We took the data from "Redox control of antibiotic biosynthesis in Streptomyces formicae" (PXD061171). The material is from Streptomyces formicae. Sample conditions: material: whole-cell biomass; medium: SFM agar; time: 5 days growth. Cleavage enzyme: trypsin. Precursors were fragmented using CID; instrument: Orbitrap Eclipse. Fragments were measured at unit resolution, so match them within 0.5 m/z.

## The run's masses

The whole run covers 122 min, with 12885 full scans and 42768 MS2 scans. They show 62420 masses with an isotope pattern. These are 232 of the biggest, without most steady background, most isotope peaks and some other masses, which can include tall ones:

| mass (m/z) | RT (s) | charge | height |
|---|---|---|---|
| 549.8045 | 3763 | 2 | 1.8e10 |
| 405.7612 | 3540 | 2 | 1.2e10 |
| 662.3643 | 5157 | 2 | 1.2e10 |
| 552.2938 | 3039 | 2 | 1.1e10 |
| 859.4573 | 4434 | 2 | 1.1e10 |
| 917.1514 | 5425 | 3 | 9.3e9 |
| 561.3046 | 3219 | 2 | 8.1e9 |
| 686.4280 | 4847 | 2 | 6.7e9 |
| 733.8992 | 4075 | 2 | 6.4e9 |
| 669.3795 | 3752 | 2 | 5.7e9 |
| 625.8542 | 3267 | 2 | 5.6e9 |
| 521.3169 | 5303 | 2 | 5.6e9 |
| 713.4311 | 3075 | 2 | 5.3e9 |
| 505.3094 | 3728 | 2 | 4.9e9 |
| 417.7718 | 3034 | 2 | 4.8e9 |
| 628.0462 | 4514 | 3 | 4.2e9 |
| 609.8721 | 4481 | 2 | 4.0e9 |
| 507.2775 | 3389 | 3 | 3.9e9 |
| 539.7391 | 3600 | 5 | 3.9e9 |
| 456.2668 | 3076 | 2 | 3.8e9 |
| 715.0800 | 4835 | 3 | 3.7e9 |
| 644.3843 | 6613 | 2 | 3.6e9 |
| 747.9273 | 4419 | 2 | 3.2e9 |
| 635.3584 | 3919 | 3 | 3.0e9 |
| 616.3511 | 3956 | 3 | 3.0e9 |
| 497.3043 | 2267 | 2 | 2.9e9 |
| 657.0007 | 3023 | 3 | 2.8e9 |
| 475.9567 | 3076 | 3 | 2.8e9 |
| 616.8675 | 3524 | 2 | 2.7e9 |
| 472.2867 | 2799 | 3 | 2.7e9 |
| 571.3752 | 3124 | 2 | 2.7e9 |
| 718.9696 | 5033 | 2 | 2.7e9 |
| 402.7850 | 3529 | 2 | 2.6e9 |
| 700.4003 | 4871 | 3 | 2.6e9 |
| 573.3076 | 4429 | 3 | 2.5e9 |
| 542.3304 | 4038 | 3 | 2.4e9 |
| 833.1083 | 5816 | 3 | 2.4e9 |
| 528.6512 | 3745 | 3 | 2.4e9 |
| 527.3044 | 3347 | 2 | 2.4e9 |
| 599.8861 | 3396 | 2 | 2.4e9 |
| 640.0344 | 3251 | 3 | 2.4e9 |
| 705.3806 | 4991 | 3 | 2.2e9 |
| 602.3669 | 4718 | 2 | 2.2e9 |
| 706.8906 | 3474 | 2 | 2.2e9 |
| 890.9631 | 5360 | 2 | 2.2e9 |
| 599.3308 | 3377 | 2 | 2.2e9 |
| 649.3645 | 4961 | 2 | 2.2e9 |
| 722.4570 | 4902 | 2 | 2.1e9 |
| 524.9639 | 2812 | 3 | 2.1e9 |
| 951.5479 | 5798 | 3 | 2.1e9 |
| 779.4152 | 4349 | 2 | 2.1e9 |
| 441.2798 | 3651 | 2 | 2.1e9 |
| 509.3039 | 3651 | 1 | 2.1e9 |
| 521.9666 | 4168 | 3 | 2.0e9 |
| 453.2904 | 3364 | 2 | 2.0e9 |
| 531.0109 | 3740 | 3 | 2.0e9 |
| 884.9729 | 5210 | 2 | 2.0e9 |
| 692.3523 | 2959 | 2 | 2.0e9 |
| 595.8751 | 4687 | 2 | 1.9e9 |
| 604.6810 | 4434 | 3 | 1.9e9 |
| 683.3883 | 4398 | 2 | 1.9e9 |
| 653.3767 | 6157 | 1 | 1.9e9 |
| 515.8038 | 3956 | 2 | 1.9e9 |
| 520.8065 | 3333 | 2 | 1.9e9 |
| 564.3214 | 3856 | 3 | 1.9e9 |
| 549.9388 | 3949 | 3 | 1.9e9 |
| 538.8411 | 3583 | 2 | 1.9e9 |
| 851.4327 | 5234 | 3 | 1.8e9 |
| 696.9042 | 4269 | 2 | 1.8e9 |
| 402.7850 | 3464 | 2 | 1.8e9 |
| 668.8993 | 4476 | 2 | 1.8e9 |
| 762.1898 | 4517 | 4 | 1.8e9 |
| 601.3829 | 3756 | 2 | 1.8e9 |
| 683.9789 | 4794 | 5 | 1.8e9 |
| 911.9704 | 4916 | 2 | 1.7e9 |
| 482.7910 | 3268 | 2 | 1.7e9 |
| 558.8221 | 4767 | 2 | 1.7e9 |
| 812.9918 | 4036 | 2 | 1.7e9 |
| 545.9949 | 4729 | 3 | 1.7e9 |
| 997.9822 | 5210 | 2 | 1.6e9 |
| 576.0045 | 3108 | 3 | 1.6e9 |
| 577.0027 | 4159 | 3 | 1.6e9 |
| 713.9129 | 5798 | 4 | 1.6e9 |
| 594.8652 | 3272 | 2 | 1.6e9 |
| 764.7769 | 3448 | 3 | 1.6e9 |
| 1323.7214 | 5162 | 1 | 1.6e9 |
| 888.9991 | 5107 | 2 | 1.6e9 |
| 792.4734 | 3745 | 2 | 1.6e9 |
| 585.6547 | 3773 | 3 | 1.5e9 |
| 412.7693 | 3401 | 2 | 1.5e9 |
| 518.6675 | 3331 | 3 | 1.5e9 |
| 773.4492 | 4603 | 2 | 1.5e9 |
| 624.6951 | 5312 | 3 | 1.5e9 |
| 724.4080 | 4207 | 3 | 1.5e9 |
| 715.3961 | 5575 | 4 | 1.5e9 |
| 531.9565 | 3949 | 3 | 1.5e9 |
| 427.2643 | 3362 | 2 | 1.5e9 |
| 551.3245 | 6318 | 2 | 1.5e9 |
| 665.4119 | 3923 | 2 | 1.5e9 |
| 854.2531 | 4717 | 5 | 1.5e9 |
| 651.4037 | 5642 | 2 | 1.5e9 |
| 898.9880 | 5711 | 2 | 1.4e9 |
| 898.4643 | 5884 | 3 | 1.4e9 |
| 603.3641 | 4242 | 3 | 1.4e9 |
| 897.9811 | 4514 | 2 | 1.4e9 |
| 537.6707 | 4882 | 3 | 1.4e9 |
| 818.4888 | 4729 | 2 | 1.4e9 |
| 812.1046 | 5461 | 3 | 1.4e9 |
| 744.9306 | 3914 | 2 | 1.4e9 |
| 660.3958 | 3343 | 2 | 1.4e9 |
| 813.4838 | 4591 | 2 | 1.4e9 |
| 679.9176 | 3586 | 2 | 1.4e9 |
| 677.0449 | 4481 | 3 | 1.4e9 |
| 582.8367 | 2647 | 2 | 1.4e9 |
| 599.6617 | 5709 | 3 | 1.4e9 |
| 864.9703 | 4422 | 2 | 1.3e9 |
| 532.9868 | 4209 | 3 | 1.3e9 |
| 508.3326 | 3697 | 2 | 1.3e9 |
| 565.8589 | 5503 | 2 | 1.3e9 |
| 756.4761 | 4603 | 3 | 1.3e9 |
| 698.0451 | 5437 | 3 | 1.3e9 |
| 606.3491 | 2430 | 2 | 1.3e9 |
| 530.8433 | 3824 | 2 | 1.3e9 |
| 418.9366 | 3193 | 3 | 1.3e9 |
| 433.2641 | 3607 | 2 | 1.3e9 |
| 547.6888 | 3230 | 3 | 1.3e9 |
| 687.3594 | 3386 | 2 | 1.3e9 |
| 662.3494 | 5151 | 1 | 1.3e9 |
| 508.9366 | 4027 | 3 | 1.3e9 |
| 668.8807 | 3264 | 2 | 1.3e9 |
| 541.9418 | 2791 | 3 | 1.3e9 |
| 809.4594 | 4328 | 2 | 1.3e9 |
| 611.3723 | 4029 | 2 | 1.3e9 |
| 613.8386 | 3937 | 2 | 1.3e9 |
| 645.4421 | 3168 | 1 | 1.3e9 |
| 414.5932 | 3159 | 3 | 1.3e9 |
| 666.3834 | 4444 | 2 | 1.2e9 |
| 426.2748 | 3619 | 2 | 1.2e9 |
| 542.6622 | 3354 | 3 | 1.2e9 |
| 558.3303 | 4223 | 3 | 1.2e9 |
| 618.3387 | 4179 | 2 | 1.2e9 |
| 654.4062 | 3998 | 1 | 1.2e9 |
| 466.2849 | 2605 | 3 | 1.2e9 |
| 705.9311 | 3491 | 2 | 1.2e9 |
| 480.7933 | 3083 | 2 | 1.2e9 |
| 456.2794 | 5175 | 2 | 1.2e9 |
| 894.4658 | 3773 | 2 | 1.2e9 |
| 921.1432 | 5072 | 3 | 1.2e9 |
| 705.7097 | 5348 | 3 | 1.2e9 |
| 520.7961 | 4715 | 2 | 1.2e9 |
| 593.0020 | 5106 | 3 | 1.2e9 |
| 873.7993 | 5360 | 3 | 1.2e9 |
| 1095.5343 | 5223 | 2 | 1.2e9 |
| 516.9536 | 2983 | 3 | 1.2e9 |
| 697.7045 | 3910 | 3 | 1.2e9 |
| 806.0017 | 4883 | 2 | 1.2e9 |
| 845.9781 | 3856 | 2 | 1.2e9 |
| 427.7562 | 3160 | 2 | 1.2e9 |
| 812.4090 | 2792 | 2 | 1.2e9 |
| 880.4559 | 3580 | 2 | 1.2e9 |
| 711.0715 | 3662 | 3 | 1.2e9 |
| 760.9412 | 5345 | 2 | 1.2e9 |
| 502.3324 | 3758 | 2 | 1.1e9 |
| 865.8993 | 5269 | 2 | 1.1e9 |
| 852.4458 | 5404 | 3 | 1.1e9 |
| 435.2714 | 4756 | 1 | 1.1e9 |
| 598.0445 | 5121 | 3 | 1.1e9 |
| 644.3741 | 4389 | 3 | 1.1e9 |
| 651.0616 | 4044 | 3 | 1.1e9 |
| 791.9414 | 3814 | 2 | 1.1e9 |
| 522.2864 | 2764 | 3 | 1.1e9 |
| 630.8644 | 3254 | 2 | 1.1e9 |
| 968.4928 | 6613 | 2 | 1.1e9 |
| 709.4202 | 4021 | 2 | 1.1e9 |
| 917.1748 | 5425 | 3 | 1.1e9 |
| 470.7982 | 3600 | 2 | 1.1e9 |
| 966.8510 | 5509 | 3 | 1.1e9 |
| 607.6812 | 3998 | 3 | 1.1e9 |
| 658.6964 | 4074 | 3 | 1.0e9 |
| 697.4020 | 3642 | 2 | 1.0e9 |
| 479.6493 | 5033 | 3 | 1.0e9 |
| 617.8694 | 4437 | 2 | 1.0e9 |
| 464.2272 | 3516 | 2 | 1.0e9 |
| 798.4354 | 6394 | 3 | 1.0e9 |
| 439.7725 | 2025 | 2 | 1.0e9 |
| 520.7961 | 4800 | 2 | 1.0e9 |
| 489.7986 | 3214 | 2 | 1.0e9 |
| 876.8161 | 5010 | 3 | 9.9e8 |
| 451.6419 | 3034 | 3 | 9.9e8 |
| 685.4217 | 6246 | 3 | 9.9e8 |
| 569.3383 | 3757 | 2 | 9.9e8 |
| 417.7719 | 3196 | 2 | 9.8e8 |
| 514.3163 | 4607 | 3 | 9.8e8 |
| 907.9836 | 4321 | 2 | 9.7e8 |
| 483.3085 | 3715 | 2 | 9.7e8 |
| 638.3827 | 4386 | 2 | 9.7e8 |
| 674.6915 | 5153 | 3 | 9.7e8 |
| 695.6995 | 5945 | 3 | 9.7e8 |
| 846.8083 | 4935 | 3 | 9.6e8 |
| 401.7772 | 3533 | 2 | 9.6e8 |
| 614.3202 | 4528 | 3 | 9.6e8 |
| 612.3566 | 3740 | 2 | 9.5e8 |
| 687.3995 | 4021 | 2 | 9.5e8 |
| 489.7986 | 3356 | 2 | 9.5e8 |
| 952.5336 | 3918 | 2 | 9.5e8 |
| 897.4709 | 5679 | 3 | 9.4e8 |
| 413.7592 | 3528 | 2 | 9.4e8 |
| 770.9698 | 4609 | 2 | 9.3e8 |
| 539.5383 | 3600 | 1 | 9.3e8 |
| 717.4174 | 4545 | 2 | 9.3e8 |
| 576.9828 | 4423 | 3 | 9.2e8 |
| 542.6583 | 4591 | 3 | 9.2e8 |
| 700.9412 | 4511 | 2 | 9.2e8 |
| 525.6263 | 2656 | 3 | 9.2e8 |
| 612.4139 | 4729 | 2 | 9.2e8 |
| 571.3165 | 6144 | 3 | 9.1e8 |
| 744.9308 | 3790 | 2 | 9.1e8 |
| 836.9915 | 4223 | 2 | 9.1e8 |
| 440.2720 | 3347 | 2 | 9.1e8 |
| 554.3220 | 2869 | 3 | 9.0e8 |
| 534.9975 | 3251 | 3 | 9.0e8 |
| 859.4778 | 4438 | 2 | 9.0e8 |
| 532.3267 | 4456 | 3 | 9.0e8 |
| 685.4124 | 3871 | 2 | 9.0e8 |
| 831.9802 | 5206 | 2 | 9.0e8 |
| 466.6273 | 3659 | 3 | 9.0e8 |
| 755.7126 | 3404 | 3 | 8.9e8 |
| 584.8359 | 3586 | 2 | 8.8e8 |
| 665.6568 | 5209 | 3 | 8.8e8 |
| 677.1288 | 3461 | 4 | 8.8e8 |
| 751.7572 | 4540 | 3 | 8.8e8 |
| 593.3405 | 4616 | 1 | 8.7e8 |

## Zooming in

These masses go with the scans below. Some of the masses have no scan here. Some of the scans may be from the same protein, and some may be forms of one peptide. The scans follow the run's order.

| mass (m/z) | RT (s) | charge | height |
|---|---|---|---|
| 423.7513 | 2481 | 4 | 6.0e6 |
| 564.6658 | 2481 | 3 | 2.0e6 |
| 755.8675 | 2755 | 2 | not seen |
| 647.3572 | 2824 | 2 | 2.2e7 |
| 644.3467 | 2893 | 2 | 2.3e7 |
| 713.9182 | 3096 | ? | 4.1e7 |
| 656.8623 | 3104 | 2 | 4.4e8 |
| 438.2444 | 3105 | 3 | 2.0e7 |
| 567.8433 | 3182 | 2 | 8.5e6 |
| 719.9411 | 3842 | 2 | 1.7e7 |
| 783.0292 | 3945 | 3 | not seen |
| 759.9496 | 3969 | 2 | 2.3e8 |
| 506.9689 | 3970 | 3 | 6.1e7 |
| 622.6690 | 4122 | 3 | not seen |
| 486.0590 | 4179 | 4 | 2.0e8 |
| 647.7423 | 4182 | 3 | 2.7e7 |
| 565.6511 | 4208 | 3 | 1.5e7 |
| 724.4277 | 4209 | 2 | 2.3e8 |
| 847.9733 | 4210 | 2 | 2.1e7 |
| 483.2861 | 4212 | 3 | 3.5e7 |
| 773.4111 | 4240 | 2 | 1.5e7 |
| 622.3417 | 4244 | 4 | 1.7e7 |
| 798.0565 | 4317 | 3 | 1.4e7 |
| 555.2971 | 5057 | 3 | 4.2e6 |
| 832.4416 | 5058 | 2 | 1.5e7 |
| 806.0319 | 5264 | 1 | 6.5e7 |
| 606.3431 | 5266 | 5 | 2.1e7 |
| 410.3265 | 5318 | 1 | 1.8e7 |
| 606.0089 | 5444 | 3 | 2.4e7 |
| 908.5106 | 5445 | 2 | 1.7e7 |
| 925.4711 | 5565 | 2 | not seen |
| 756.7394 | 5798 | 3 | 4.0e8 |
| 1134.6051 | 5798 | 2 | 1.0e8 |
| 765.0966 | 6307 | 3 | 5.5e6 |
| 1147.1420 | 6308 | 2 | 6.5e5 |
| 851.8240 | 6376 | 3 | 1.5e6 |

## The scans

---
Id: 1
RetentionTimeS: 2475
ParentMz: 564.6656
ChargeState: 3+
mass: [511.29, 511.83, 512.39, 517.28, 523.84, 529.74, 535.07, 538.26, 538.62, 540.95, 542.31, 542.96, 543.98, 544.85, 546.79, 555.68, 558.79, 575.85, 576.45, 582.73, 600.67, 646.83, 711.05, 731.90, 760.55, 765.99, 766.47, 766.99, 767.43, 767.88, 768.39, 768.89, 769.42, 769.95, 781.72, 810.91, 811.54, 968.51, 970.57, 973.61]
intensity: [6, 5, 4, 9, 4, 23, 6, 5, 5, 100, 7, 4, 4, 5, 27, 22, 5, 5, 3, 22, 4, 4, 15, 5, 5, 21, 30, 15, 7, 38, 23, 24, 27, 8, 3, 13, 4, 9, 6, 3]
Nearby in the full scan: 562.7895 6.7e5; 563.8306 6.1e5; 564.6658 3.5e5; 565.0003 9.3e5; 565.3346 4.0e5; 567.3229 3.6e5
Leading candidate: (tmtpro)-FK(tmtpro)HEAAQPR [very likely]
Source protein: Phosphatase (KY5_4167, A0A291QCK8)
Fragment assignments: 542.31 [y5]; 575.85 [b4++]; 711.05 [b7++]

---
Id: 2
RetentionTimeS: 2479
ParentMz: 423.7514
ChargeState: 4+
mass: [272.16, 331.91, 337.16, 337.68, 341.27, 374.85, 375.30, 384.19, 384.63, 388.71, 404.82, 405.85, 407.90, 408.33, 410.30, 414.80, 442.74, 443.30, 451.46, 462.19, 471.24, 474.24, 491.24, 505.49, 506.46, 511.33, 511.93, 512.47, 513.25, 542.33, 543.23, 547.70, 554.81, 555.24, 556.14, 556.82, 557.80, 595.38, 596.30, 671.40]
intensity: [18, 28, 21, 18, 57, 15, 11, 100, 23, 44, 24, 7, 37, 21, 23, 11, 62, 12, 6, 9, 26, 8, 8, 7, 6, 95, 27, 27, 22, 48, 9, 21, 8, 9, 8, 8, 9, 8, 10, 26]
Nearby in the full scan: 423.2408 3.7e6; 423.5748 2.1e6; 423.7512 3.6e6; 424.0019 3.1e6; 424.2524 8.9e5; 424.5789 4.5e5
Leading candidate: (tmtpro)-FK(tmtpro)HEAAQPR [very likely]
Source protein: Phosphatase (KY5_4167, A0A291QCK8)
Fragment assignments: 272.16 [y2]; 471.24 [y4]; 542.33 [y5]; 671.40 [y6]; 404.82 [y7++]; 442.74 [b2++]; 511.33 [b3++]; 384.19 [b4+++]; 543.23 [y5 isotope]

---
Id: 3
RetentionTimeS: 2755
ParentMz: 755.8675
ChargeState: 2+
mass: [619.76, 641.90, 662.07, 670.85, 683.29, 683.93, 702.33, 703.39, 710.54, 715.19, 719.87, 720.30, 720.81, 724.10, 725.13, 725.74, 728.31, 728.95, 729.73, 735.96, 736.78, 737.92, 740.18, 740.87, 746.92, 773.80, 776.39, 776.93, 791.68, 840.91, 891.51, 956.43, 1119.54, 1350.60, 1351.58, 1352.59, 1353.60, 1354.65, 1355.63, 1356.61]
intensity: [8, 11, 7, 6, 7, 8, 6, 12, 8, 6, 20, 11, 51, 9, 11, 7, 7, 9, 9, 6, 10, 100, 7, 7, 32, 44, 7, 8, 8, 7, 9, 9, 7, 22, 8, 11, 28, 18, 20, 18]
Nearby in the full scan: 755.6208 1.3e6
Leading candidate: (tmtpro)-SYGAGSSC(cam)VYR [likely]
Source protein: Secreted protein (KY5_2425, A0A291Q7H0), if the peptide is right
Fragment assignments: 956.43 [y9]; 1119.54 [y10]; 683.29 [b4]; 746.92 [precursor-H2O++]

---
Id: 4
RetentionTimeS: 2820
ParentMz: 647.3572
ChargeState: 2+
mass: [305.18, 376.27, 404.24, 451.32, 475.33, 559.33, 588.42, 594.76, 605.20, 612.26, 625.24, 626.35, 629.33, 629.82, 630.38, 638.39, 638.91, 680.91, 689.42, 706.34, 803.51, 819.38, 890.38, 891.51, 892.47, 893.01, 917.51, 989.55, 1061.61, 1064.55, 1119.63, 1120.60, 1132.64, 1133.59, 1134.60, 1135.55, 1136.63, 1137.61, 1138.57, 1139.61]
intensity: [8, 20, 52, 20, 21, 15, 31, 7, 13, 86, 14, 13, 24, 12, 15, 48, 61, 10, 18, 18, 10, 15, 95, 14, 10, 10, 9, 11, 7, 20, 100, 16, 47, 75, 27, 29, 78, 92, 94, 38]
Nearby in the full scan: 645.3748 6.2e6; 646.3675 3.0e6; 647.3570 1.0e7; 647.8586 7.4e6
Leading candidate: (tmtpro)-VALTNNSDR [near certain]
Source protein: Phosphatase (KY5_4167, A0A291QCK8)
Fragment assignments: 605.20 [y5]; 706.34 [y6]; 819.38 [y7]; 890.38 [y8]; 404.24 [b1]; 475.33 [b2]; 588.42 [b3]; 689.42 [b4]; 803.51 [b5]; 917.51 [b6]; 1119.63 [b8]; 376.27 [a1]; 638.39 [precursor-H2O++]; 891.51 [y8 isotope]; 1120.60 [b8 isotope]

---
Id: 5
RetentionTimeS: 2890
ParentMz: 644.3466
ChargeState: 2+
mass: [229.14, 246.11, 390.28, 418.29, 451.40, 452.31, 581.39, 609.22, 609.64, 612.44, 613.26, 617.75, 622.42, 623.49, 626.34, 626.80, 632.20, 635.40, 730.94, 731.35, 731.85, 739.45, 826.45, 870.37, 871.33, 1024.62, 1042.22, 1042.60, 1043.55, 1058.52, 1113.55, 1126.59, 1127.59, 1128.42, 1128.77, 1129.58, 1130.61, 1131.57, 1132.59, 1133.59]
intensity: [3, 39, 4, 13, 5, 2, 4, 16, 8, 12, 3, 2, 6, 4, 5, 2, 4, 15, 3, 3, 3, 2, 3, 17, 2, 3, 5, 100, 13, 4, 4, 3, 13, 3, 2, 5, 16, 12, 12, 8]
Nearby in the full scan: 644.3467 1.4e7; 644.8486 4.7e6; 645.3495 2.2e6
Leading candidate: (tmtpro)-IYGTSTDAR [near certain]
Source protein: Putative membrane protein (KY5_6123c, A0A291QHF5)
Fragment assignments: 246.11 [y2]; 870.37 [y8]; 418.29 [b1]; 581.39 [b2]; 739.45 [b4]; 826.45 [b5]; 1042.60 [b7]; 1113.55 [b8]; 229.14 [y2-NH3]; 632.20 [y6-H2O]; 1024.62 [b7-H2O]; 390.28 [a1]; 635.40 [precursor-H2O++]; 871.33 [y8 isotope]; 1043.55 [b7 isotope]

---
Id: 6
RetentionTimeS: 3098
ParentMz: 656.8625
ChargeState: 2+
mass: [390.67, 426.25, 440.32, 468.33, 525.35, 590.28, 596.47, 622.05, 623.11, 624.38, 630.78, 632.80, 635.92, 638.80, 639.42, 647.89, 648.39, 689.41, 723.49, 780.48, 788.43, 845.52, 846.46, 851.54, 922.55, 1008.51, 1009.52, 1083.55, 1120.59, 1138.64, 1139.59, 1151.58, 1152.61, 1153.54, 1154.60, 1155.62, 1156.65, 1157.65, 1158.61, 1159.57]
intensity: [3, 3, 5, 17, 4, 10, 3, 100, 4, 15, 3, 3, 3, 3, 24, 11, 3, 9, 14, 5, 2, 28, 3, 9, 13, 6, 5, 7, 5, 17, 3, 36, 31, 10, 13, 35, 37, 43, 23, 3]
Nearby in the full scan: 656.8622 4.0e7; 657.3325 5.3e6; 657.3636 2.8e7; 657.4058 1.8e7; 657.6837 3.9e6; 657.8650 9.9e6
Leading candidate: (tmtpro)-YGVVGAASER [near certain]
Source protein: Phosphatase (KY5_4167, A0A291QCK8)
Fragment assignments: 590.28 [y6]; 689.41 [y7]; 788.43 [y8]; 845.52 [y9]; 468.33 [b1]; 525.35 [b2]; 624.38 [b3]; 723.49 [b4]; 780.48 [b5]; 851.54 [b6]; 922.55 [b7]; 1138.64 [b9]; 1120.59 [b9-H2O]; 440.32 [a1]; 596.47 [a3]; 647.89 [precursor-H2O++]; 846.46 [y9 isotope]; 1139.59 [b9 isotope]

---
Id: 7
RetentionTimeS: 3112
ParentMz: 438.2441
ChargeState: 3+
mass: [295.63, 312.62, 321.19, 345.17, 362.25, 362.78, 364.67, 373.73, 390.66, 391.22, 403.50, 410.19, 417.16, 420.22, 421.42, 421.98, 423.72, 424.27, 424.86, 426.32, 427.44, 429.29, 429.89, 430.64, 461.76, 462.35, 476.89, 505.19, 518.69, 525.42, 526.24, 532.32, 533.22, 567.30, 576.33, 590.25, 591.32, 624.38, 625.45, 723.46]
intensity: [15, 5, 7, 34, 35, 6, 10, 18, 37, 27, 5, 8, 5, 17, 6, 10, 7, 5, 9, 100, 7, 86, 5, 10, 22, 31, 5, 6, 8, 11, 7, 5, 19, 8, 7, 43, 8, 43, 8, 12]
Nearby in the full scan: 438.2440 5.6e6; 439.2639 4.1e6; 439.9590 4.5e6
The same neutral mass as scan 6, at another charge and at about the same time. Shared peaks include scan 6's b2, b3, b4 and y6.
Leading candidate: (tmtpro)-YGVVGAASER [near certain]
Source protein: Phosphatase (KY5_4167, A0A291QCK8)
Fragment assignments: 391.22 [y3]; 462.35 [y4]; 533.22 [y5]; 590.25 [y6]; 295.63 [y6++]; 345.17 [y7++]; 525.42 [b2]; 624.38 [b3]; 723.46 [b4]; 390.66 [b5++]; 426.32 [b6++]; 461.76 [b7++]; 591.32 [y6 isotope]; 625.45 [b3 isotope]

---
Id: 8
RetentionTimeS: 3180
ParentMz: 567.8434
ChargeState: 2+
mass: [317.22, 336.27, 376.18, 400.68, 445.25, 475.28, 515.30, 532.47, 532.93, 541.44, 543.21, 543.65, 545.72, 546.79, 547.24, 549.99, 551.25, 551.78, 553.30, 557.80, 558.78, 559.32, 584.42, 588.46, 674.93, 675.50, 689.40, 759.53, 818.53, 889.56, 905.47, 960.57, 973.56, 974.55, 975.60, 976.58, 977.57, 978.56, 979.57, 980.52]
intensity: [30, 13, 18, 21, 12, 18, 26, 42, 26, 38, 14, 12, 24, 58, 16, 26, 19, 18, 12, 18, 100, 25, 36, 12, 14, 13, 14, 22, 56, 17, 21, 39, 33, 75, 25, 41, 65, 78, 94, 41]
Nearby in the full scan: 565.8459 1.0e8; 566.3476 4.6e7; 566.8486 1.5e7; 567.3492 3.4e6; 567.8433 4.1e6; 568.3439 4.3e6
Leading candidate: (tmtpro)-AVLTEAAR [near certain]
Source protein: 3-carboxy-cis,cis-muconate cycloisomerase (KY5_7040c, A0A291QKG2)
Fragment assignments: 317.22 [y3]; 547.24 [y5]; 759.53 [y7]; 376.18 [b1]; 475.28 [b2]; 588.46 [b3]; 689.40 [b4]; 818.53 [b5]; 889.56 [b6]; 960.57 [b7]; 558.78 [precursor-H2O++]

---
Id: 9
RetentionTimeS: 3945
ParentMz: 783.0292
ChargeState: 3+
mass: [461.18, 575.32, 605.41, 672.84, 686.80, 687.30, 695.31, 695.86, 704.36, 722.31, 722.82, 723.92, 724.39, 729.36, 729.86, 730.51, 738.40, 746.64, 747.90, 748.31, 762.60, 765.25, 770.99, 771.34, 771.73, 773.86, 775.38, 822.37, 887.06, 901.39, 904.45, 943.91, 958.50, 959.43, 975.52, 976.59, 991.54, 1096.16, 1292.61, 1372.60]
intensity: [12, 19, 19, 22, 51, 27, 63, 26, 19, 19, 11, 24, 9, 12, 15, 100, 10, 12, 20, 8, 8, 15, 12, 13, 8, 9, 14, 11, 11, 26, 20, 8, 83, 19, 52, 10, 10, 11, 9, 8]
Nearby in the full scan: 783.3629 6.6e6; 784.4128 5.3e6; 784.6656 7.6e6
Leading candidate: (tmtpro)-SWC(cam)YGPPGYAEAENGTQR [near certain]
Source protein: Secreted protein (KY5_2425, A0A291Q7H0)
Fragment assignments: 461.18 [y4]; 575.32 [y5]; 704.36 [y6]; 775.38 [y7]; 904.45 [y8]; 975.52 [y9]; 1292.61 [y12]; 695.31 [y13++]; 723.92 [y14++]; 738.40 [b3]; 901.39 [b4]; 958.50 [b5]; 686.80 [b9++]; 722.31 [b10++]; 822.37 [b12++]; 887.06 [b13++]; 943.91 [b14++]; 1372.60 [b9 or y13-NH3]; 959.43 [b5 isotope]; 976.59 [y9 isotope]

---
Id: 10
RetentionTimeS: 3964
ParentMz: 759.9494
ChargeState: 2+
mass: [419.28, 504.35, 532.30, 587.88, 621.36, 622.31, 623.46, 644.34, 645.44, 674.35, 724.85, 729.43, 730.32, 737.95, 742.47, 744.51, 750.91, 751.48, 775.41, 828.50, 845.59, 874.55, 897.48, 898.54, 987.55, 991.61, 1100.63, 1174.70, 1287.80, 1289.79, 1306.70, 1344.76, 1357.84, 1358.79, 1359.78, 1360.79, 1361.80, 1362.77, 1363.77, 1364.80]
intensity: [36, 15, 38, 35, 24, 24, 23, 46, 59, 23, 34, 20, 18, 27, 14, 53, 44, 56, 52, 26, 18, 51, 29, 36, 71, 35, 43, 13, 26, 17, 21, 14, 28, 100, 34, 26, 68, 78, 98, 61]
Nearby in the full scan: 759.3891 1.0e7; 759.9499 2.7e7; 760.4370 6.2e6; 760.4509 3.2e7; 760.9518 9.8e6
Leading candidate: (tmtpro)-NILVTGGGTGIGR [near certain]
Source protein: 3-oxoacyl-[acyl-carrier protein] reductase (KY5_0201, A0A291Q0H6)
Fragment assignments: 674.35 [y8]; 775.41 [y9]; 874.55 [y10]; 987.55 [y11]; 1100.63 [y12]; 419.28 [b1]; 532.30 [b2]; 645.44 [b3]; 744.51 [b4]; 845.59 [b5]; 1174.70 [b10]; 1287.80 [b11]; 1344.76 [b12]; 828.50 [b5-NH3]; 504.35 [a2]; 750.91 [precursor-H2O++]

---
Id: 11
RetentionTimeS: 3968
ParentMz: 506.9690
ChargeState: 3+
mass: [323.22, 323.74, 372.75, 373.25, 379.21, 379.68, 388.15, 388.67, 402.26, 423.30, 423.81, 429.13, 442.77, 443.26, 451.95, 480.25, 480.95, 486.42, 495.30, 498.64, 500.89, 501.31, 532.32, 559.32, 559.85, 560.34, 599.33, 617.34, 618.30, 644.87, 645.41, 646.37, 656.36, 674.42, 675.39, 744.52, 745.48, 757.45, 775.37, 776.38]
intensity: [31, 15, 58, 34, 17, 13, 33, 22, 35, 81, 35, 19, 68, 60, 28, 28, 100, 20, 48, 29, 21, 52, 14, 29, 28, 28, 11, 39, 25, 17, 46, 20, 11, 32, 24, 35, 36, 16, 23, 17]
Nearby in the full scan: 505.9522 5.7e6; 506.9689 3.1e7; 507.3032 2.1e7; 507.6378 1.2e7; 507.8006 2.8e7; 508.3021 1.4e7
The same neutral mass as scan 10, at another charge and at about the same time. Recurring here: that scan's b2, b3, b4, y8 and y9.
Leading candidate: (tmtpro)-NILVTGGGTGIGR [near certain]
Source protein: 3-oxoacyl-[acyl-carrier protein] reductase (KY5_0201, A0A291Q0H6)
Fragment assignments: 402.26 [y4]; 617.34 [y7]; 674.42 [y8]; 775.37 [y9]; 388.15 [y9++]; 532.32 [b2]; 645.41 [b3]; 744.52 [b4]; 451.95 [b6++]; 480.25 [b7++]; 559.32 [b9++]; 644.87 [b11++]; 599.33 [y7-H2O]; 656.36 [y8-H2O]; 757.45 [y9-H2O]; 442.77 [b6-H2O++]; 501.31 [precursor-H2O+++]; 646.37 [b3 isotope]

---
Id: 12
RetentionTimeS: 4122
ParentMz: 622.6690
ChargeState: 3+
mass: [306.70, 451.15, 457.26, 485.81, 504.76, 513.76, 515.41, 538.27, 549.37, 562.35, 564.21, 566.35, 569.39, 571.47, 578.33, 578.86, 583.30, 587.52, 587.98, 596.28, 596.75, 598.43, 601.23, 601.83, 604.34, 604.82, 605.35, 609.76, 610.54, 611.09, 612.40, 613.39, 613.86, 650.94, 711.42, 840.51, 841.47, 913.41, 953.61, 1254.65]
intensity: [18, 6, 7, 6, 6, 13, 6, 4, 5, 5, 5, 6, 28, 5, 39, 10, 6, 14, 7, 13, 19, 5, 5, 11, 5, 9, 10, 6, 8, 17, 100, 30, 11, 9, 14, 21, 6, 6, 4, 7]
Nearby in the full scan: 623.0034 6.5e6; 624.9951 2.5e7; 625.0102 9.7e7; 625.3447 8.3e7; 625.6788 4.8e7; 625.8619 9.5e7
Leading candidate: MTHASVAGSALEVPGALVR [very likely]
Source protein: Cystathionine gamma-synthase (KY5_5095, A0A291QF77)
Fragment assignments: 515.41 [y5]; 612.40 [y6]; 306.70 [y6++]; 711.42 [y7]; 840.51 [y8]; 953.61 [y9]; 913.41 [b10]; 457.26 [b10++]; 513.76 [b11++]; 578.33 [b12++]; 1254.65 [b13]; 569.39 [b12-H2O++]; 613.39 [y6 isotope]; 841.47 [y8 isotope]

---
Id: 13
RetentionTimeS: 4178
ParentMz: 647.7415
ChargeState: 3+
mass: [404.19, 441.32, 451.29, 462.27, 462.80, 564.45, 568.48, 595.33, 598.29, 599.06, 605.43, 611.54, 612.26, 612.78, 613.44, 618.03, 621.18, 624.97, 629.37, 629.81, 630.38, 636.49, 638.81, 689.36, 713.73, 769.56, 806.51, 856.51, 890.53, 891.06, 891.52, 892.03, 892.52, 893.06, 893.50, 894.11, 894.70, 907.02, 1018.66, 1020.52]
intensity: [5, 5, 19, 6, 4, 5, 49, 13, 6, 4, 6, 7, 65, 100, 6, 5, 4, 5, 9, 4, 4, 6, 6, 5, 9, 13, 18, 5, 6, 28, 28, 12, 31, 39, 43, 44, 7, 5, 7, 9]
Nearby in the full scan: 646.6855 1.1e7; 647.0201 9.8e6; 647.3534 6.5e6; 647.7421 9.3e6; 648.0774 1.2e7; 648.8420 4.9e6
Leading candidate: (tmtpro)-VILHRPDLELK(tmtpro) [near certain]
Source protein: Arginine deiminase (arcA, A0ABY3WJU1)
Fragment assignments: 451.29 [y1]; 564.45 [y2]; 806.51 [y4]; 1018.66 [y6]; 769.56 [y10++]; 404.19 [b1]; 462.27 [b5++]; 1020.52 [b6]; 568.48 [b7++]; 624.97 [b8++]; 689.36 [b9++]

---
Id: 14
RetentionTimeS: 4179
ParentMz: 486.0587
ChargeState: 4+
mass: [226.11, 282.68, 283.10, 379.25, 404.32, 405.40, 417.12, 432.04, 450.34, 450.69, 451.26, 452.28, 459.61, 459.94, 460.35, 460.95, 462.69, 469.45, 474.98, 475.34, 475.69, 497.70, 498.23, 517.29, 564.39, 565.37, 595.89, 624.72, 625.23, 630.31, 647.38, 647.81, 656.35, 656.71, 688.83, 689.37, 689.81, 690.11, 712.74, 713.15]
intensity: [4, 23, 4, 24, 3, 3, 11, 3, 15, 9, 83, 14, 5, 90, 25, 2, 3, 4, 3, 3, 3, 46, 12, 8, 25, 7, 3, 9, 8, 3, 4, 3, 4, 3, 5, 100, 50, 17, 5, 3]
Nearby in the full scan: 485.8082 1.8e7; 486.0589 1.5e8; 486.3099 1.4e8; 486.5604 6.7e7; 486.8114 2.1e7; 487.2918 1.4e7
The same neutral mass as scan 13, at another charge and at about the same time. The peaks in common include that scan's b1, b8++, b9++, y1 and y2.
Leading candidate: (tmtpro)-VILHRPDLELK(tmtpro) [near certain]
Source protein: Arginine deiminase (arcA, A0ABY3WJU1)
Fragment assignments: 451.26 [y1]; 564.39 [y2]; 282.68 [y2++]; 656.35 [y8++]; 713.15 [y9++]; 404.32 [b1]; 517.29 [b2]; 630.31 [b3]; 379.25 [b7+++]; 624.72 [b8++]; 417.12 [b8+++]; 689.37 [b9++]; 459.94 [b9+++]; 497.70 [b10+++]; 452.28 [y1 isotope]; 565.37 [y2 isotope]

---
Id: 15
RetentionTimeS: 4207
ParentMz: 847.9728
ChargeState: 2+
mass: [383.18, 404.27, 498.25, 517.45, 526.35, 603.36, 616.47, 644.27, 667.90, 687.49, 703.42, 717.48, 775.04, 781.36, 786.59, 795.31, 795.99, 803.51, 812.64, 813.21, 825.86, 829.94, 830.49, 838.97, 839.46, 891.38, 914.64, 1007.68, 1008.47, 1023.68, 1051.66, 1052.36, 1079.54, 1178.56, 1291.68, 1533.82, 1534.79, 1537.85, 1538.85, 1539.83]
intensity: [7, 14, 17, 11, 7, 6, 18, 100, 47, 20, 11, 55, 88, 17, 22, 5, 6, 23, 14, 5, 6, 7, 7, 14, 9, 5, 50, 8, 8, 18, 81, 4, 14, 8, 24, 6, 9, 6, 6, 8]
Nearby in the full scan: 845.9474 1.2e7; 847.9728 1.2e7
Leading candidate: (tmtpro)-VLVAVQHPGEVDGA [near certain]
Source protein: Phosphatase (KY5_4167, A0A291QCK8)
Fragment assignments: 644.27 [y7]; 781.36 [y8]; 1008.47 [y10]; 1079.54 [y11]; 1178.56 [y12]; 1291.68 [y13]; 404.27 [b1]; 517.45 [b2]; 616.47 [b3]; 687.49 [b4]; 786.59 [b5]; 914.64 [b6]; 1051.66 [b7]; 526.35 [b7++]; 603.36 [b9++]; 667.90 [b10++]; 717.48 [b11++]; 775.04 [b12++]; 803.51 [b13++]; 891.38 [y9-H2O]; 1023.68 [a7]; 838.97 [precursor-H2O++]

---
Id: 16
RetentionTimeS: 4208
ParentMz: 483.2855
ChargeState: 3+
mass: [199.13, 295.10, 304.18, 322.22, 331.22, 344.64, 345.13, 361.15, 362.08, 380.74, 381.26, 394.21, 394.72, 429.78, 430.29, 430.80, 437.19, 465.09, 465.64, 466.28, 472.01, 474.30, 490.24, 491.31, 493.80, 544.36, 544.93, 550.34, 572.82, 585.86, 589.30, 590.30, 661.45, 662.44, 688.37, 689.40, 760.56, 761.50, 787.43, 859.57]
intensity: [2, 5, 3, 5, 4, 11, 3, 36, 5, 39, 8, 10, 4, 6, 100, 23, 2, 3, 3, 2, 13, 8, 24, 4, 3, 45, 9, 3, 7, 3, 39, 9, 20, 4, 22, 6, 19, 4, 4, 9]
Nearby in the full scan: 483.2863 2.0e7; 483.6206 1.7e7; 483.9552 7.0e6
Leading candidate: (tmtpro)-GLSVVVVEGER [near certain]
Source protein: Phosphatase (KY5_4167, A0A291QCK8)
Fragment assignments: 304.18 [y2]; 361.15 [y3]; 490.24 [y4]; 589.30 [y5]; 295.10 [y5++]; 688.37 [y6]; 344.64 [y6++]; 787.43 [y7]; 394.21 [y7++]; 661.45 [b4]; 760.56 [b5]; 380.74 [b5++]; 859.57 [b6]; 430.29 [b6++]; 572.82 [b9++]; 362.08 [y3 isotope]; 491.31 [y4 isotope]; 590.30 [y5 isotope]; 662.44 [b4 isotope]; 689.40 [y6 isotope]; 761.50 [b5 isotope]

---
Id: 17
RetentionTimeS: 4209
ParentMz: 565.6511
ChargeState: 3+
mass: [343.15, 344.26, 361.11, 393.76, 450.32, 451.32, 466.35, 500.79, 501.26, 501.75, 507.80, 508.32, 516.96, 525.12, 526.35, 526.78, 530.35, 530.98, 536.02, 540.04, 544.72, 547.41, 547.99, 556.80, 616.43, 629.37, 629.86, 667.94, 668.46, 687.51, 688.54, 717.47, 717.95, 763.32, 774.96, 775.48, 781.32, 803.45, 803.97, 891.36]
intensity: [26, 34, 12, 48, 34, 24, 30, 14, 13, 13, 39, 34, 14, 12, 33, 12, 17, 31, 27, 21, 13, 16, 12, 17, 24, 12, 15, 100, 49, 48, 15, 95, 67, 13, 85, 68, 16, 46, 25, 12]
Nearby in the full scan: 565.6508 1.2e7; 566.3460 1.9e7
Same neutral mass as scan 15, at another charge and at about the same time. Shared peaks include scan 15's b3, b4, b7++, b10++, b11++, b12++, b13++ and y8.
Leading candidate: (tmtpro)-VLVAVQHPGEVDGA [near certain]
Source protein: Phosphatase (KY5_4167, A0A291QCK8)
Fragment assignments: 361.11 [y4]; 547.41 [y6]; 781.32 [y8]; 616.43 [b3]; 687.51 [b4]; 526.35 [b7++]; 667.94 [b10++]; 717.47 [b11++]; 774.96 [b12++]; 803.45 [b13++]; 343.15 [y4-H2O]; 688.54 [b4 isotope]

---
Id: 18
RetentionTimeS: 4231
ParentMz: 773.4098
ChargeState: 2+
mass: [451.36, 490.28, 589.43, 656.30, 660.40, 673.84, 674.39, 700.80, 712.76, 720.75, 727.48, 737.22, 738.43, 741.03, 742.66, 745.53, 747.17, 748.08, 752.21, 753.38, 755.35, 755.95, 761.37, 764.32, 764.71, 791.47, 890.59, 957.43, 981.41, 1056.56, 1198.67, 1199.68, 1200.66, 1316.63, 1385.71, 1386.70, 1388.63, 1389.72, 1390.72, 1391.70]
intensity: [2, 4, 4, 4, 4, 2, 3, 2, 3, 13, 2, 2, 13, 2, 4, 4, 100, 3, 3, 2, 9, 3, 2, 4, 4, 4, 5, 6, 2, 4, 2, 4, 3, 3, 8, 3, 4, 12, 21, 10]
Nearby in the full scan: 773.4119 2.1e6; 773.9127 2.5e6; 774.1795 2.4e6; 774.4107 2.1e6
Leading candidate: (tmtpro)-GQVAMVGFNYR [near certain]
Source protein: Oxidoreductase (KY5_6929, A0A291QK96)
Fragment assignments: 656.30 [y5]; 755.35 [y6]; 957.43 [y8]; 1056.56 [y9]; 490.28 [b2]; 589.43 [b3]; 660.40 [b4]; 791.47 [b5]; 890.59 [b6]; 738.43 [y6-NH3]

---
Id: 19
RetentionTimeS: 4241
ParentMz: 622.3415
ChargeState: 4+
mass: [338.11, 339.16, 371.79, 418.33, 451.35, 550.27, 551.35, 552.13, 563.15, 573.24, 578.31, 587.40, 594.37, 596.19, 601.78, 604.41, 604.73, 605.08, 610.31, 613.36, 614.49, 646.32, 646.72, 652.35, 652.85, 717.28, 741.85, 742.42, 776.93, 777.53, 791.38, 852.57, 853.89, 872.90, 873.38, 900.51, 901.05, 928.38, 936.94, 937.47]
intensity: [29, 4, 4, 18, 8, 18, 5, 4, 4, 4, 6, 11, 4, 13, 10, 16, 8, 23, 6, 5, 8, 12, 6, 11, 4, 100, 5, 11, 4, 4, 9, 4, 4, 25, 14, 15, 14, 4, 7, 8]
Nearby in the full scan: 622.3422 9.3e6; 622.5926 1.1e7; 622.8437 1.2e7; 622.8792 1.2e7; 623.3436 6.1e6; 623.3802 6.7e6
Leading candidate: (tmtpro)-LPVQYVIRPQTAEHPDYR [very likely]
Source protein: sulfate adenylyltransferase (KY5_6342c, A0A291QHS1)
Fragment assignments: 338.11 [y2]; 550.27 [y4]; 741.85 [y12++]; 791.38 [y13++]; 872.90 [y14++]; 937.47 [y15++]; 418.33 [b1]; 614.49 [b3]; 742.42 [b4]; 900.51 [b13++]; 717.28 [b16+++]; 551.35 [y4 isotope]

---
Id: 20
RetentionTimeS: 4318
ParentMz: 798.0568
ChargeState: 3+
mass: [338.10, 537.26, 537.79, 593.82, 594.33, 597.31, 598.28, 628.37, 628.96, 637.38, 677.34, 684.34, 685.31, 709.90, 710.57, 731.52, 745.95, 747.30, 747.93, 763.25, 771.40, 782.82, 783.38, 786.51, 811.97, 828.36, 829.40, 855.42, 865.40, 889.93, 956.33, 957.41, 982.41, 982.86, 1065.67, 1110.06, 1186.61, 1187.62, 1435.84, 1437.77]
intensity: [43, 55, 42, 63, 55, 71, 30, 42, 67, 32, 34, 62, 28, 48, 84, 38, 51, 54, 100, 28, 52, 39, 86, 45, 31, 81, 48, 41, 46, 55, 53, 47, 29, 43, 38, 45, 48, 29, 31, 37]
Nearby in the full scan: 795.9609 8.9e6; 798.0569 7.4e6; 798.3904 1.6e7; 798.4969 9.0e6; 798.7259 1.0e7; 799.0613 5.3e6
Leading candidate: (tmtpro)-YNGTVYAISYGAGSSC(cam)VYR [very likely]
Source protein: Secreted protein (KY5_2425, A0A291Q7H0)
Fragment assignments: 338.10 [y2]; 597.31 [y4]; 684.34 [y5]; 771.40 [y6]; 828.36 [y7]; 956.33 [y9]; 1186.61 [b8]; 637.38 [b9++]; 747.30 [b11++]; 783.38 [b12++]; 855.42 [b14++]; 628.37 [b9-H2O++]; 709.90 [b10-H2O++]; 598.28 [y4 isotope]; 685.31 [y5 isotope]; 829.40 [y7 isotope]; 1187.62 [b8 isotope]

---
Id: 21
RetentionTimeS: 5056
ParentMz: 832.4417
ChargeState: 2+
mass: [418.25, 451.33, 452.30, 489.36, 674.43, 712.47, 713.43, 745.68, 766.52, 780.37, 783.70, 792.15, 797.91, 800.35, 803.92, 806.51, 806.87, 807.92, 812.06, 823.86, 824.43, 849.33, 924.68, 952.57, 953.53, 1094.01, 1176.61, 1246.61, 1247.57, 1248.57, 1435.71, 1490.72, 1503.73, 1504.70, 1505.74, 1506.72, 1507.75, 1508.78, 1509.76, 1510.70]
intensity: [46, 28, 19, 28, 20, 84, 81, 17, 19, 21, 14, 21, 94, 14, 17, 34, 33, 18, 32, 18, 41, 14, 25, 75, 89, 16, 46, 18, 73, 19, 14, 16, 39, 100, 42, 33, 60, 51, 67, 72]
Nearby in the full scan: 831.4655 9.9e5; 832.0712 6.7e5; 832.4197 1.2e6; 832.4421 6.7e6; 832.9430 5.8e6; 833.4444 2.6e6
Leading candidate: (tmtpro)-LAANYDLFNYR [very likely]
Source protein: Putative reductase (KY5_0353, A0A291Q0V5)
Fragment assignments: 712.47 [y5]; 1246.61 [y10]; 418.25 [b1]; 489.36 [b2]; 674.43 [b4]; 952.57 [b6]

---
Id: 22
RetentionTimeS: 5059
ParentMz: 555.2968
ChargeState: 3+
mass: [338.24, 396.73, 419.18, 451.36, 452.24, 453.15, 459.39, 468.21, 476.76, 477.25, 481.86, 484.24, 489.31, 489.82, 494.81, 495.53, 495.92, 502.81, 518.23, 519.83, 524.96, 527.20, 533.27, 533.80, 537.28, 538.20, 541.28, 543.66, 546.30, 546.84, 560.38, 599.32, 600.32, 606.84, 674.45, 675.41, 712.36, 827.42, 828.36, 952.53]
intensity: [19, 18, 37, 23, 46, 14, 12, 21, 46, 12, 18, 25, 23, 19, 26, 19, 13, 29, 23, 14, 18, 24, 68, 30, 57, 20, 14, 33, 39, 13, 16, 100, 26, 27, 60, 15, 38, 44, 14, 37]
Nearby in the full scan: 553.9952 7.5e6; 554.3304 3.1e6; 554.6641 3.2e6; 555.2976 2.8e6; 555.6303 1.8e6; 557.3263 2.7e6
Same neutral mass as scan 21, at another charge and at about the same time. The peaks in common include that scan's b2, b4, b6 and y5.
Leading candidate: (tmtpro)-LAANYDLFNYR [near certain]
Source protein: Putative reductase (KY5_0353, A0A291Q0V5)
Fragment assignments: 338.24 [y2]; 452.24 [y3]; 599.32 [y4]; 712.36 [y5]; 827.42 [y6]; 489.31 [b2]; 560.38 [b3]; 674.45 [b4]; 419.18 [b5++]; 952.53 [b6]; 476.76 [b6++]; 533.27 [b7++]; 606.84 [b8++]; 453.15 [y3 isotope]; 600.32 [y4 isotope]; 675.41 [b4 isotope]; 828.36 [y6 isotope]

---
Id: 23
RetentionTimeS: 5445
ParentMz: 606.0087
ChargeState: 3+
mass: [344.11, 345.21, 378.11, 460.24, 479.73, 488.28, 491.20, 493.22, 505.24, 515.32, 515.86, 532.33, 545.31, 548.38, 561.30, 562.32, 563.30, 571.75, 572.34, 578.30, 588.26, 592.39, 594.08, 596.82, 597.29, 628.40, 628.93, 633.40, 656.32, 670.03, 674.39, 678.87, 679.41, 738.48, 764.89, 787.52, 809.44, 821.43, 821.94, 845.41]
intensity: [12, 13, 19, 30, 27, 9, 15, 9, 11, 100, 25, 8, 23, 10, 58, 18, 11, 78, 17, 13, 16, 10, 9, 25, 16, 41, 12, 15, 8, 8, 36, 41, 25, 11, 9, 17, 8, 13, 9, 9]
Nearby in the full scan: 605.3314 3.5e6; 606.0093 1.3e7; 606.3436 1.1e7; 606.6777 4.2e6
Leading candidate: (tmtpro)-GAEAPDLALLTDGLR [near certain]
Source protein: sulfate adenylyltransferase (KY5_6342c, A0A291QHS1)
Fragment assignments: 345.21 [y3]; 460.24 [y4]; 561.30 [y5]; 674.39 [y6]; 787.52 [y7]; 592.39 [y11++]; 633.40 [b4]; 845.41 [b6]; 479.73 [b7++]; 515.32 [b8++]; 571.75 [b9++]; 678.87 [b11++]; 764.89 [b13++]; 821.43 [b14++]; 656.32 [y6-H2O]; 670.03 [b11-H2O++]

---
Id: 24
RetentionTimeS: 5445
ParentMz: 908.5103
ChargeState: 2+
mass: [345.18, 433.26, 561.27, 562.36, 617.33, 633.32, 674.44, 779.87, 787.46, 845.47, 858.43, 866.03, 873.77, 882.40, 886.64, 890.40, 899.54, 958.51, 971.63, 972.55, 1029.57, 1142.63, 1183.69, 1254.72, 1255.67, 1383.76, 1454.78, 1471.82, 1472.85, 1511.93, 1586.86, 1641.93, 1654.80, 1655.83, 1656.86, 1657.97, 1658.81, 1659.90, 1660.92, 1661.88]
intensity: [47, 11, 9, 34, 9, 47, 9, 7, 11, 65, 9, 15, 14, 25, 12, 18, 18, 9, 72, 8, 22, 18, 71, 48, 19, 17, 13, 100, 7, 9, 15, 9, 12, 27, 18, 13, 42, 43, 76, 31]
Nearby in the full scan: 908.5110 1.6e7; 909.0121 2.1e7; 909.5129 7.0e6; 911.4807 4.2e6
The same neutral mass as scan 23, in a different charge state and at about the same time. Recurring here: scan 23's b4, b6, y3, y5, y6 and y7.
Leading candidate: (tmtpro)-GAEAPDLALLTDGLR [near certain]
Source protein: sulfate adenylyltransferase (KY5_6342c, A0A291QHS1)
Fragment assignments: 345.18 [y3]; 561.27 [y5]; 674.44 [y6]; 787.46 [y7]; 858.43 [y8]; 971.63 [y9]; 1183.69 [y11]; 1254.72 [y12]; 1383.76 [y13]; 1454.78 [y14]; 433.26 [b2]; 562.36 [b3]; 633.32 [b4]; 845.47 [b6]; 958.51 [b7]; 1029.57 [b8]; 1142.63 [b9]; 1471.82 [b12]; 1641.93 [b14]; 899.54 [precursor-H2O++]; 972.55 [y9 isotope]; 1472.85 [b12 isotope]

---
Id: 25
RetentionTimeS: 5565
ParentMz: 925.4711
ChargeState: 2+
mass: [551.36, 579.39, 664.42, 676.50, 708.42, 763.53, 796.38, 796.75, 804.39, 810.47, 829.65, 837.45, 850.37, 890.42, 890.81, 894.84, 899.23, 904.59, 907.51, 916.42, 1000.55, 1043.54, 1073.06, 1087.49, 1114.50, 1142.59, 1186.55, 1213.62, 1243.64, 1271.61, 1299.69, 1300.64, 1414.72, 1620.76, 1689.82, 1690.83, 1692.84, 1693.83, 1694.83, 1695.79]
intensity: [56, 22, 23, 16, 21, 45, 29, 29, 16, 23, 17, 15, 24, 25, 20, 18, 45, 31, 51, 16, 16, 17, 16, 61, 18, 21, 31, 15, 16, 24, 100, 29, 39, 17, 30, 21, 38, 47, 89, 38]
Leading candidate: (tmtpro)-MDLVSYEESVFAR [near certain]
Source protein: sulfate adenylyltransferase (KY5_6342c, A0A291QHS1)
Fragment assignments: 579.39 [y5]; 708.42 [y6]; 837.45 [y7]; 1000.55 [y8]; 1087.49 [y9]; 1186.55 [y10]; 1299.69 [y11]; 1414.72 [y12]; 551.36 [b2]; 664.42 [b3]; 763.53 [b4]; 850.37 [b5]; 1142.59 [b7]; 1271.61 [b8]; 1243.64 [a8]; 916.42 [precursor-H2O++]; 1300.64 [y11 isotope]

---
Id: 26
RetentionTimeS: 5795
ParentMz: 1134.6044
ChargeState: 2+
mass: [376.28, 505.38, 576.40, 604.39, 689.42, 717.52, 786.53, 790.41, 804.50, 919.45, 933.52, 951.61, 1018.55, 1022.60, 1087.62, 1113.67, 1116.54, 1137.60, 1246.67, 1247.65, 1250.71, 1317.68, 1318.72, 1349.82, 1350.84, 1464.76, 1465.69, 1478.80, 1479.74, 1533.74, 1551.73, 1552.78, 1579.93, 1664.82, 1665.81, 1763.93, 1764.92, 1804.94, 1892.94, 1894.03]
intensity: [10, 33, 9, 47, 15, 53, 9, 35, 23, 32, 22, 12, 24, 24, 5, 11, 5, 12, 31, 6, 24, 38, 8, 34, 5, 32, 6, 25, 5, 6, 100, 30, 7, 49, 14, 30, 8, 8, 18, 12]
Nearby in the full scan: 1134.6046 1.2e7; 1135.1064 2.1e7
Leading candidate: (tmtpro)-AEVISFADLVETGSVAEAR [near certain]
Source protein: Ribosome-binding ATPase YchF (ychF, A0A291QEH1)
Fragment assignments: 689.42 [y7]; 790.41 [y8]; 919.45 [y9]; 1018.55 [y10]; 1246.67 [y12]; 1317.68 [y13]; 1464.76 [y14]; 1551.73 [y15]; 1664.82 [y16]; 1763.93 [y17]; 1892.94 [y18]; 376.28 [b1]; 505.38 [b2]; 604.39 [b3]; 717.52 [b4]; 804.50 [b5]; 951.61 [b6]; 1022.60 [b7]; 1137.60 [b8]; 1250.71 [b9]; 1349.82 [b10]; 1478.80 [b11]; 1579.93 [b12]; 1894.03 [b16]; 1113.67 [y11-H2O]; 1533.74 [y15-H2O]; 786.53 [b5-H2O]; 933.52 [b6-H2O]; 1804.94 [b15-H2O]; 576.40 [a3]; 1247.65 [y12 isotope]; 1318.72 [y13 isotope]; 1350.84 [b10 isotope]; 1465.69 [y14 isotope]; 1479.74 [b11 isotope]; 1552.78 [y15 isotope]; 1665.81 [y16 isotope]; 1764.92 [y17 isotope]

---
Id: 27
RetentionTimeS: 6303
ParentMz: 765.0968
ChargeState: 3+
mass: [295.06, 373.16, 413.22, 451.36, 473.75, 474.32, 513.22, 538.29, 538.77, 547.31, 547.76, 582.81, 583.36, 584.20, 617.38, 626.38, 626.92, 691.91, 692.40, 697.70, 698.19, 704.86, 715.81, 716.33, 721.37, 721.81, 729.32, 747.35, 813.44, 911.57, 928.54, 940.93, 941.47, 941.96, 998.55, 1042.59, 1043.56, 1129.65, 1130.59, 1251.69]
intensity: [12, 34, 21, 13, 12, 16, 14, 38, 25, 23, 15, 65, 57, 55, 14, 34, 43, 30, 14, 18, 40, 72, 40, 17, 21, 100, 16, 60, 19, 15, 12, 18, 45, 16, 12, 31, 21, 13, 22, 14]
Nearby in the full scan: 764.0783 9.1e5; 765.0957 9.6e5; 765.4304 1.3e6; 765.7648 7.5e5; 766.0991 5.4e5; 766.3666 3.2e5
Leading candidate: (tmtpro)-LVVDNTFASPYLQQPLAL [toss-up]
Source protein: Cystathionine gamma-synthase (KY5_5095, A0A291QF77), if the peptide is right
Fragment assignments: 413.22 [y4]; 1042.59 [y9]; 1129.65 [y10]; 473.75 [b6++]; 547.31 [b7++]; 1251.69 [b9]; 626.38 [b9++]; 813.44 [b12++]; 941.47 [b14++]; 617.38 [b9-H2O++]; 747.35 [b11-H2O++]; 928.54 [b6-H2O or y8-NH3]; 1043.56 [y9 isotope]

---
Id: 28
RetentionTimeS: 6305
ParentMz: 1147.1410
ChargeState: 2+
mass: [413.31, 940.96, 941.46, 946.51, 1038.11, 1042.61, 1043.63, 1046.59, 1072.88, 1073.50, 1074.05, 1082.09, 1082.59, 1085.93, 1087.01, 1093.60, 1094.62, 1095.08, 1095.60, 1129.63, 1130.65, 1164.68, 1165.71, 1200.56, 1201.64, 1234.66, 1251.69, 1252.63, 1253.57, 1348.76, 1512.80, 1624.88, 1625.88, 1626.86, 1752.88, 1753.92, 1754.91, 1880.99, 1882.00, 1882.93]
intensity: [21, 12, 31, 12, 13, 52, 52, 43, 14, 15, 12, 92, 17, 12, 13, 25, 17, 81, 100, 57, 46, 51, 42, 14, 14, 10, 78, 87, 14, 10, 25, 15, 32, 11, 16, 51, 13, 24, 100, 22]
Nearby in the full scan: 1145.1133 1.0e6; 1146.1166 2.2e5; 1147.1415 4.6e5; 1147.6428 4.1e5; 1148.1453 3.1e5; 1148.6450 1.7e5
Leading candidate: (tmtpro)-LVVDNTFASPYLQQPLAL [very likely]
Source protein: Cystathionine gamma-synthase (KY5_5095, A0A291QF77)
Fragment assignments: 413.31 [y4]; 1042.61 [y9]; 1129.63 [y10]; 1200.56 [y11]; 946.51 [b6]; 1093.60 [b7]; 1164.68 [b8]; 1251.69 [b9]; 1348.76 [b10]; 1624.88 [b12]; 1752.88 [b13]; 1880.99 [b14]; 1234.66 [b9-NH3]; 1094.62 [b7 isotope]; 1130.65 [y10 isotope]; 1165.71 [b8 isotope]

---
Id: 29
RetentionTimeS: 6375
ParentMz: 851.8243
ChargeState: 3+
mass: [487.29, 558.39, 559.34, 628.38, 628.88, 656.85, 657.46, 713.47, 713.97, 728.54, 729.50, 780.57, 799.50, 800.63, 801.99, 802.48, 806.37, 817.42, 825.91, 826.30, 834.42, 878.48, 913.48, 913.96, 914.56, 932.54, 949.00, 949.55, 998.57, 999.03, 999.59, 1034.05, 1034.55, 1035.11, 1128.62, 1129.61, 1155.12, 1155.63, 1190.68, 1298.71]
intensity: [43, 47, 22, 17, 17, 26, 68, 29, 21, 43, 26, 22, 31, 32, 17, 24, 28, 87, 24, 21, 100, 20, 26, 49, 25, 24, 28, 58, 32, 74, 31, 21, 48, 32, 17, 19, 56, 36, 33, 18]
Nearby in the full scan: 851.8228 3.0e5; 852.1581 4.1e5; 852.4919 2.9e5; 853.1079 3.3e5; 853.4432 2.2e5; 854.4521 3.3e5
Leading candidate: (tmtpro)-VETPSNPLLGITDIAAVAQIAR [very likely]
Source protein: Cystathionine gamma-synthase (KY5_5095, A0A291QF77)
Fragment assignments: 487.29 [y4]; 558.39 [y5]; 657.46 [y6]; 728.54 [y7]; 799.50 [y8]; 1128.62 [y11]; 1298.71 [y13]; 932.54 [b6]; 628.38 [b9++]; 878.48 [b14++]; 913.96 [b15++]; 949.00 [b16++]; 999.03 [b17++]; 1034.55 [b18++]; 1155.12 [b20++]; 1190.68 [b21++]; 802.48 [y16-H2O++]; 713.47 [b4-H2O or b11++]; 559.34 [y5 isotope]; 729.50 [y7 isotope]

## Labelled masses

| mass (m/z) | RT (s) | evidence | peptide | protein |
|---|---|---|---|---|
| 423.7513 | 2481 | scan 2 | (tmtpro)-FK(tmtpro)HEAAQPR | Phosphatase (A0A291QCK8) |
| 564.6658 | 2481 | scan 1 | (tmtpro)-FK(tmtpro)HEAAQPR | Phosphatase (A0A291QCK8) |
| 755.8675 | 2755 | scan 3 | (tmtpro)-SYGAGSSC(cam)VYR (uncertain) | Secreted protein (A0A291Q7H0), if the peptide is right |
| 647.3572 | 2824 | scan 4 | (tmtpro)-VALTNNSDR | Phosphatase (A0A291QCK8) |
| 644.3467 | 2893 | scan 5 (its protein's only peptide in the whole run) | (tmtpro)-IYGTSTDAR | Putative membrane protein (A0A291QHF5) (rests on one peptide) |
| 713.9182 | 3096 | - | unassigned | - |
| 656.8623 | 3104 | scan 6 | (tmtpro)-YGVVGAASER | Phosphatase (A0A291QCK8) |
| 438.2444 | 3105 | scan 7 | (tmtpro)-YGVVGAASER | Phosphatase (A0A291QCK8) |
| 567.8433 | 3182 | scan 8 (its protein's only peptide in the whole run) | (tmtpro)-AVLTEAAR | 3-carboxy-cis,cis-muconate cycloisomerase (A0A291QKG2) (rests on one peptide) |
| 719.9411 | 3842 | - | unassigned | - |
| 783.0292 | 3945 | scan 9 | (tmtpro)-SWC(cam)YGPPGYAEAENGTQR | Secreted protein (A0A291Q7H0) |
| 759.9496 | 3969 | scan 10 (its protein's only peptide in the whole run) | (tmtpro)-NILVTGGGTGIGR | 3-oxoacyl-[acyl-carrier protein] reductase (A0A291Q0H6) (rests on one peptide) |
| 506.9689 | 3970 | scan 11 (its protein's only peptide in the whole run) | (tmtpro)-NILVTGGGTGIGR | 3-oxoacyl-[acyl-carrier protein] reductase (A0A291Q0H6) (rests on one peptide) |
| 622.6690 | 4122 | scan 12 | MTHASVAGSALEVPGALVR | Cystathionine gamma-synthase (A0A291QF77) |
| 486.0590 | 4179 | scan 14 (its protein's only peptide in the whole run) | (tmtpro)-VILHRPDLELK(tmtpro) | arcA (rests on one peptide) |
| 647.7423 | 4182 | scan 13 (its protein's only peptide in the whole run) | (tmtpro)-VILHRPDLELK(tmtpro) | arcA (rests on one peptide) |
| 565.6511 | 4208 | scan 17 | (tmtpro)-VLVAVQHPGEVDGA | Phosphatase (A0A291QCK8) |
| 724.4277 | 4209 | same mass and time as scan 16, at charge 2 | (tmtpro)-GLSVVVVEGER | Phosphatase (A0A291QCK8) |
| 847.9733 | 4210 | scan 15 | (tmtpro)-VLVAVQHPGEVDGA | Phosphatase (A0A291QCK8) |
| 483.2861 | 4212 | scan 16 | (tmtpro)-GLSVVVVEGER | Phosphatase (A0A291QCK8) |
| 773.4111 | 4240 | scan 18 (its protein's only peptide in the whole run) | (tmtpro)-GQVAMVGFNYR | Oxidoreductase (A0A291QK96) (rests on one peptide) |
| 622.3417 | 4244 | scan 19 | (tmtpro)-LPVQYVIRPQTAEHPDYR | sulfate adenylyltransferase (A0A291QHS1) |
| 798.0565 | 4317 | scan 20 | (tmtpro)-YNGTVYAISYGAGSSC(cam)VYR | Secreted protein (A0A291Q7H0) |
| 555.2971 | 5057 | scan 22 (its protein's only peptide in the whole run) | (tmtpro)-LAANYDLFNYR | Putative reductase (A0A291Q0V5) (rests on one peptide) |
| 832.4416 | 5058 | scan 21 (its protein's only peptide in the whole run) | (tmtpro)-LAANYDLFNYR | Putative reductase (A0A291Q0V5) (rests on one peptide) |
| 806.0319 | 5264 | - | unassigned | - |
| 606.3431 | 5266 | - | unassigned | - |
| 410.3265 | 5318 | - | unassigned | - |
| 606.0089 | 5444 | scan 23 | (tmtpro)-GAEAPDLALLTDGLR | sulfate adenylyltransferase (A0A291QHS1) |
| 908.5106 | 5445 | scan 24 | (tmtpro)-GAEAPDLALLTDGLR | sulfate adenylyltransferase (A0A291QHS1) |
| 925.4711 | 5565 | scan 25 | (tmtpro)-MDLVSYEESVFAR | sulfate adenylyltransferase (A0A291QHS1) |
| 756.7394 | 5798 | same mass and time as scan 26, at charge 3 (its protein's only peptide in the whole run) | (tmtpro)-AEVISFADLVETGSVAEAR | ychF (rests on one peptide) |
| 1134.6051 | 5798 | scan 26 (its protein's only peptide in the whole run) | (tmtpro)-AEVISFADLVETGSVAEAR | ychF (rests on one peptide) |
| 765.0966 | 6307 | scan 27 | (tmtpro)-LVVDNTFASPYLQQPLAL (uncertain) | Cystathionine gamma-synthase (A0A291QF77), if the peptide is right |
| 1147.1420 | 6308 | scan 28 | (tmtpro)-LVVDNTFASPYLQQPLAL | Cystathionine gamma-synthase (A0A291QF77) |
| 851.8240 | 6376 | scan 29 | (tmtpro)-VETPSNPLLGITDIAAVAQIAR | Cystathionine gamma-synthase (A0A291QF77) |

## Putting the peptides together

- Scans 1, 2, 4, 6, 7, 15, 16 and 17: 5 peptides of Phosphatase (KY5_4167, A0A291QCK8). These scans cover residues 211-221, 313-322, 367-375, 514-522 and 652-665 of its 699 residues.
- Scans 9 and 20: 2 peptides of Secreted protein (KY5_2425, A0A291Q7H0). These scans cover residues 51-68 and 77-95 of its 126 residues. Scan 3 may belong here too.
- Scans 12, 28 and 29: 3 peptides of Cystathionine gamma-synthase (KY5_5095, A0A291QF77). These scans cover residues 149-170, 176-193 and 346-364 of its 384 residues. Scan 27 may belong here too.
- Scans 19, 23, 24 and 25: 3 peptides of sulfate adenylyltransferase (KY5_6342c, A0A291QHS1). These scans cover residues 65-79, 163-175 and 240-257 of its 458 residues.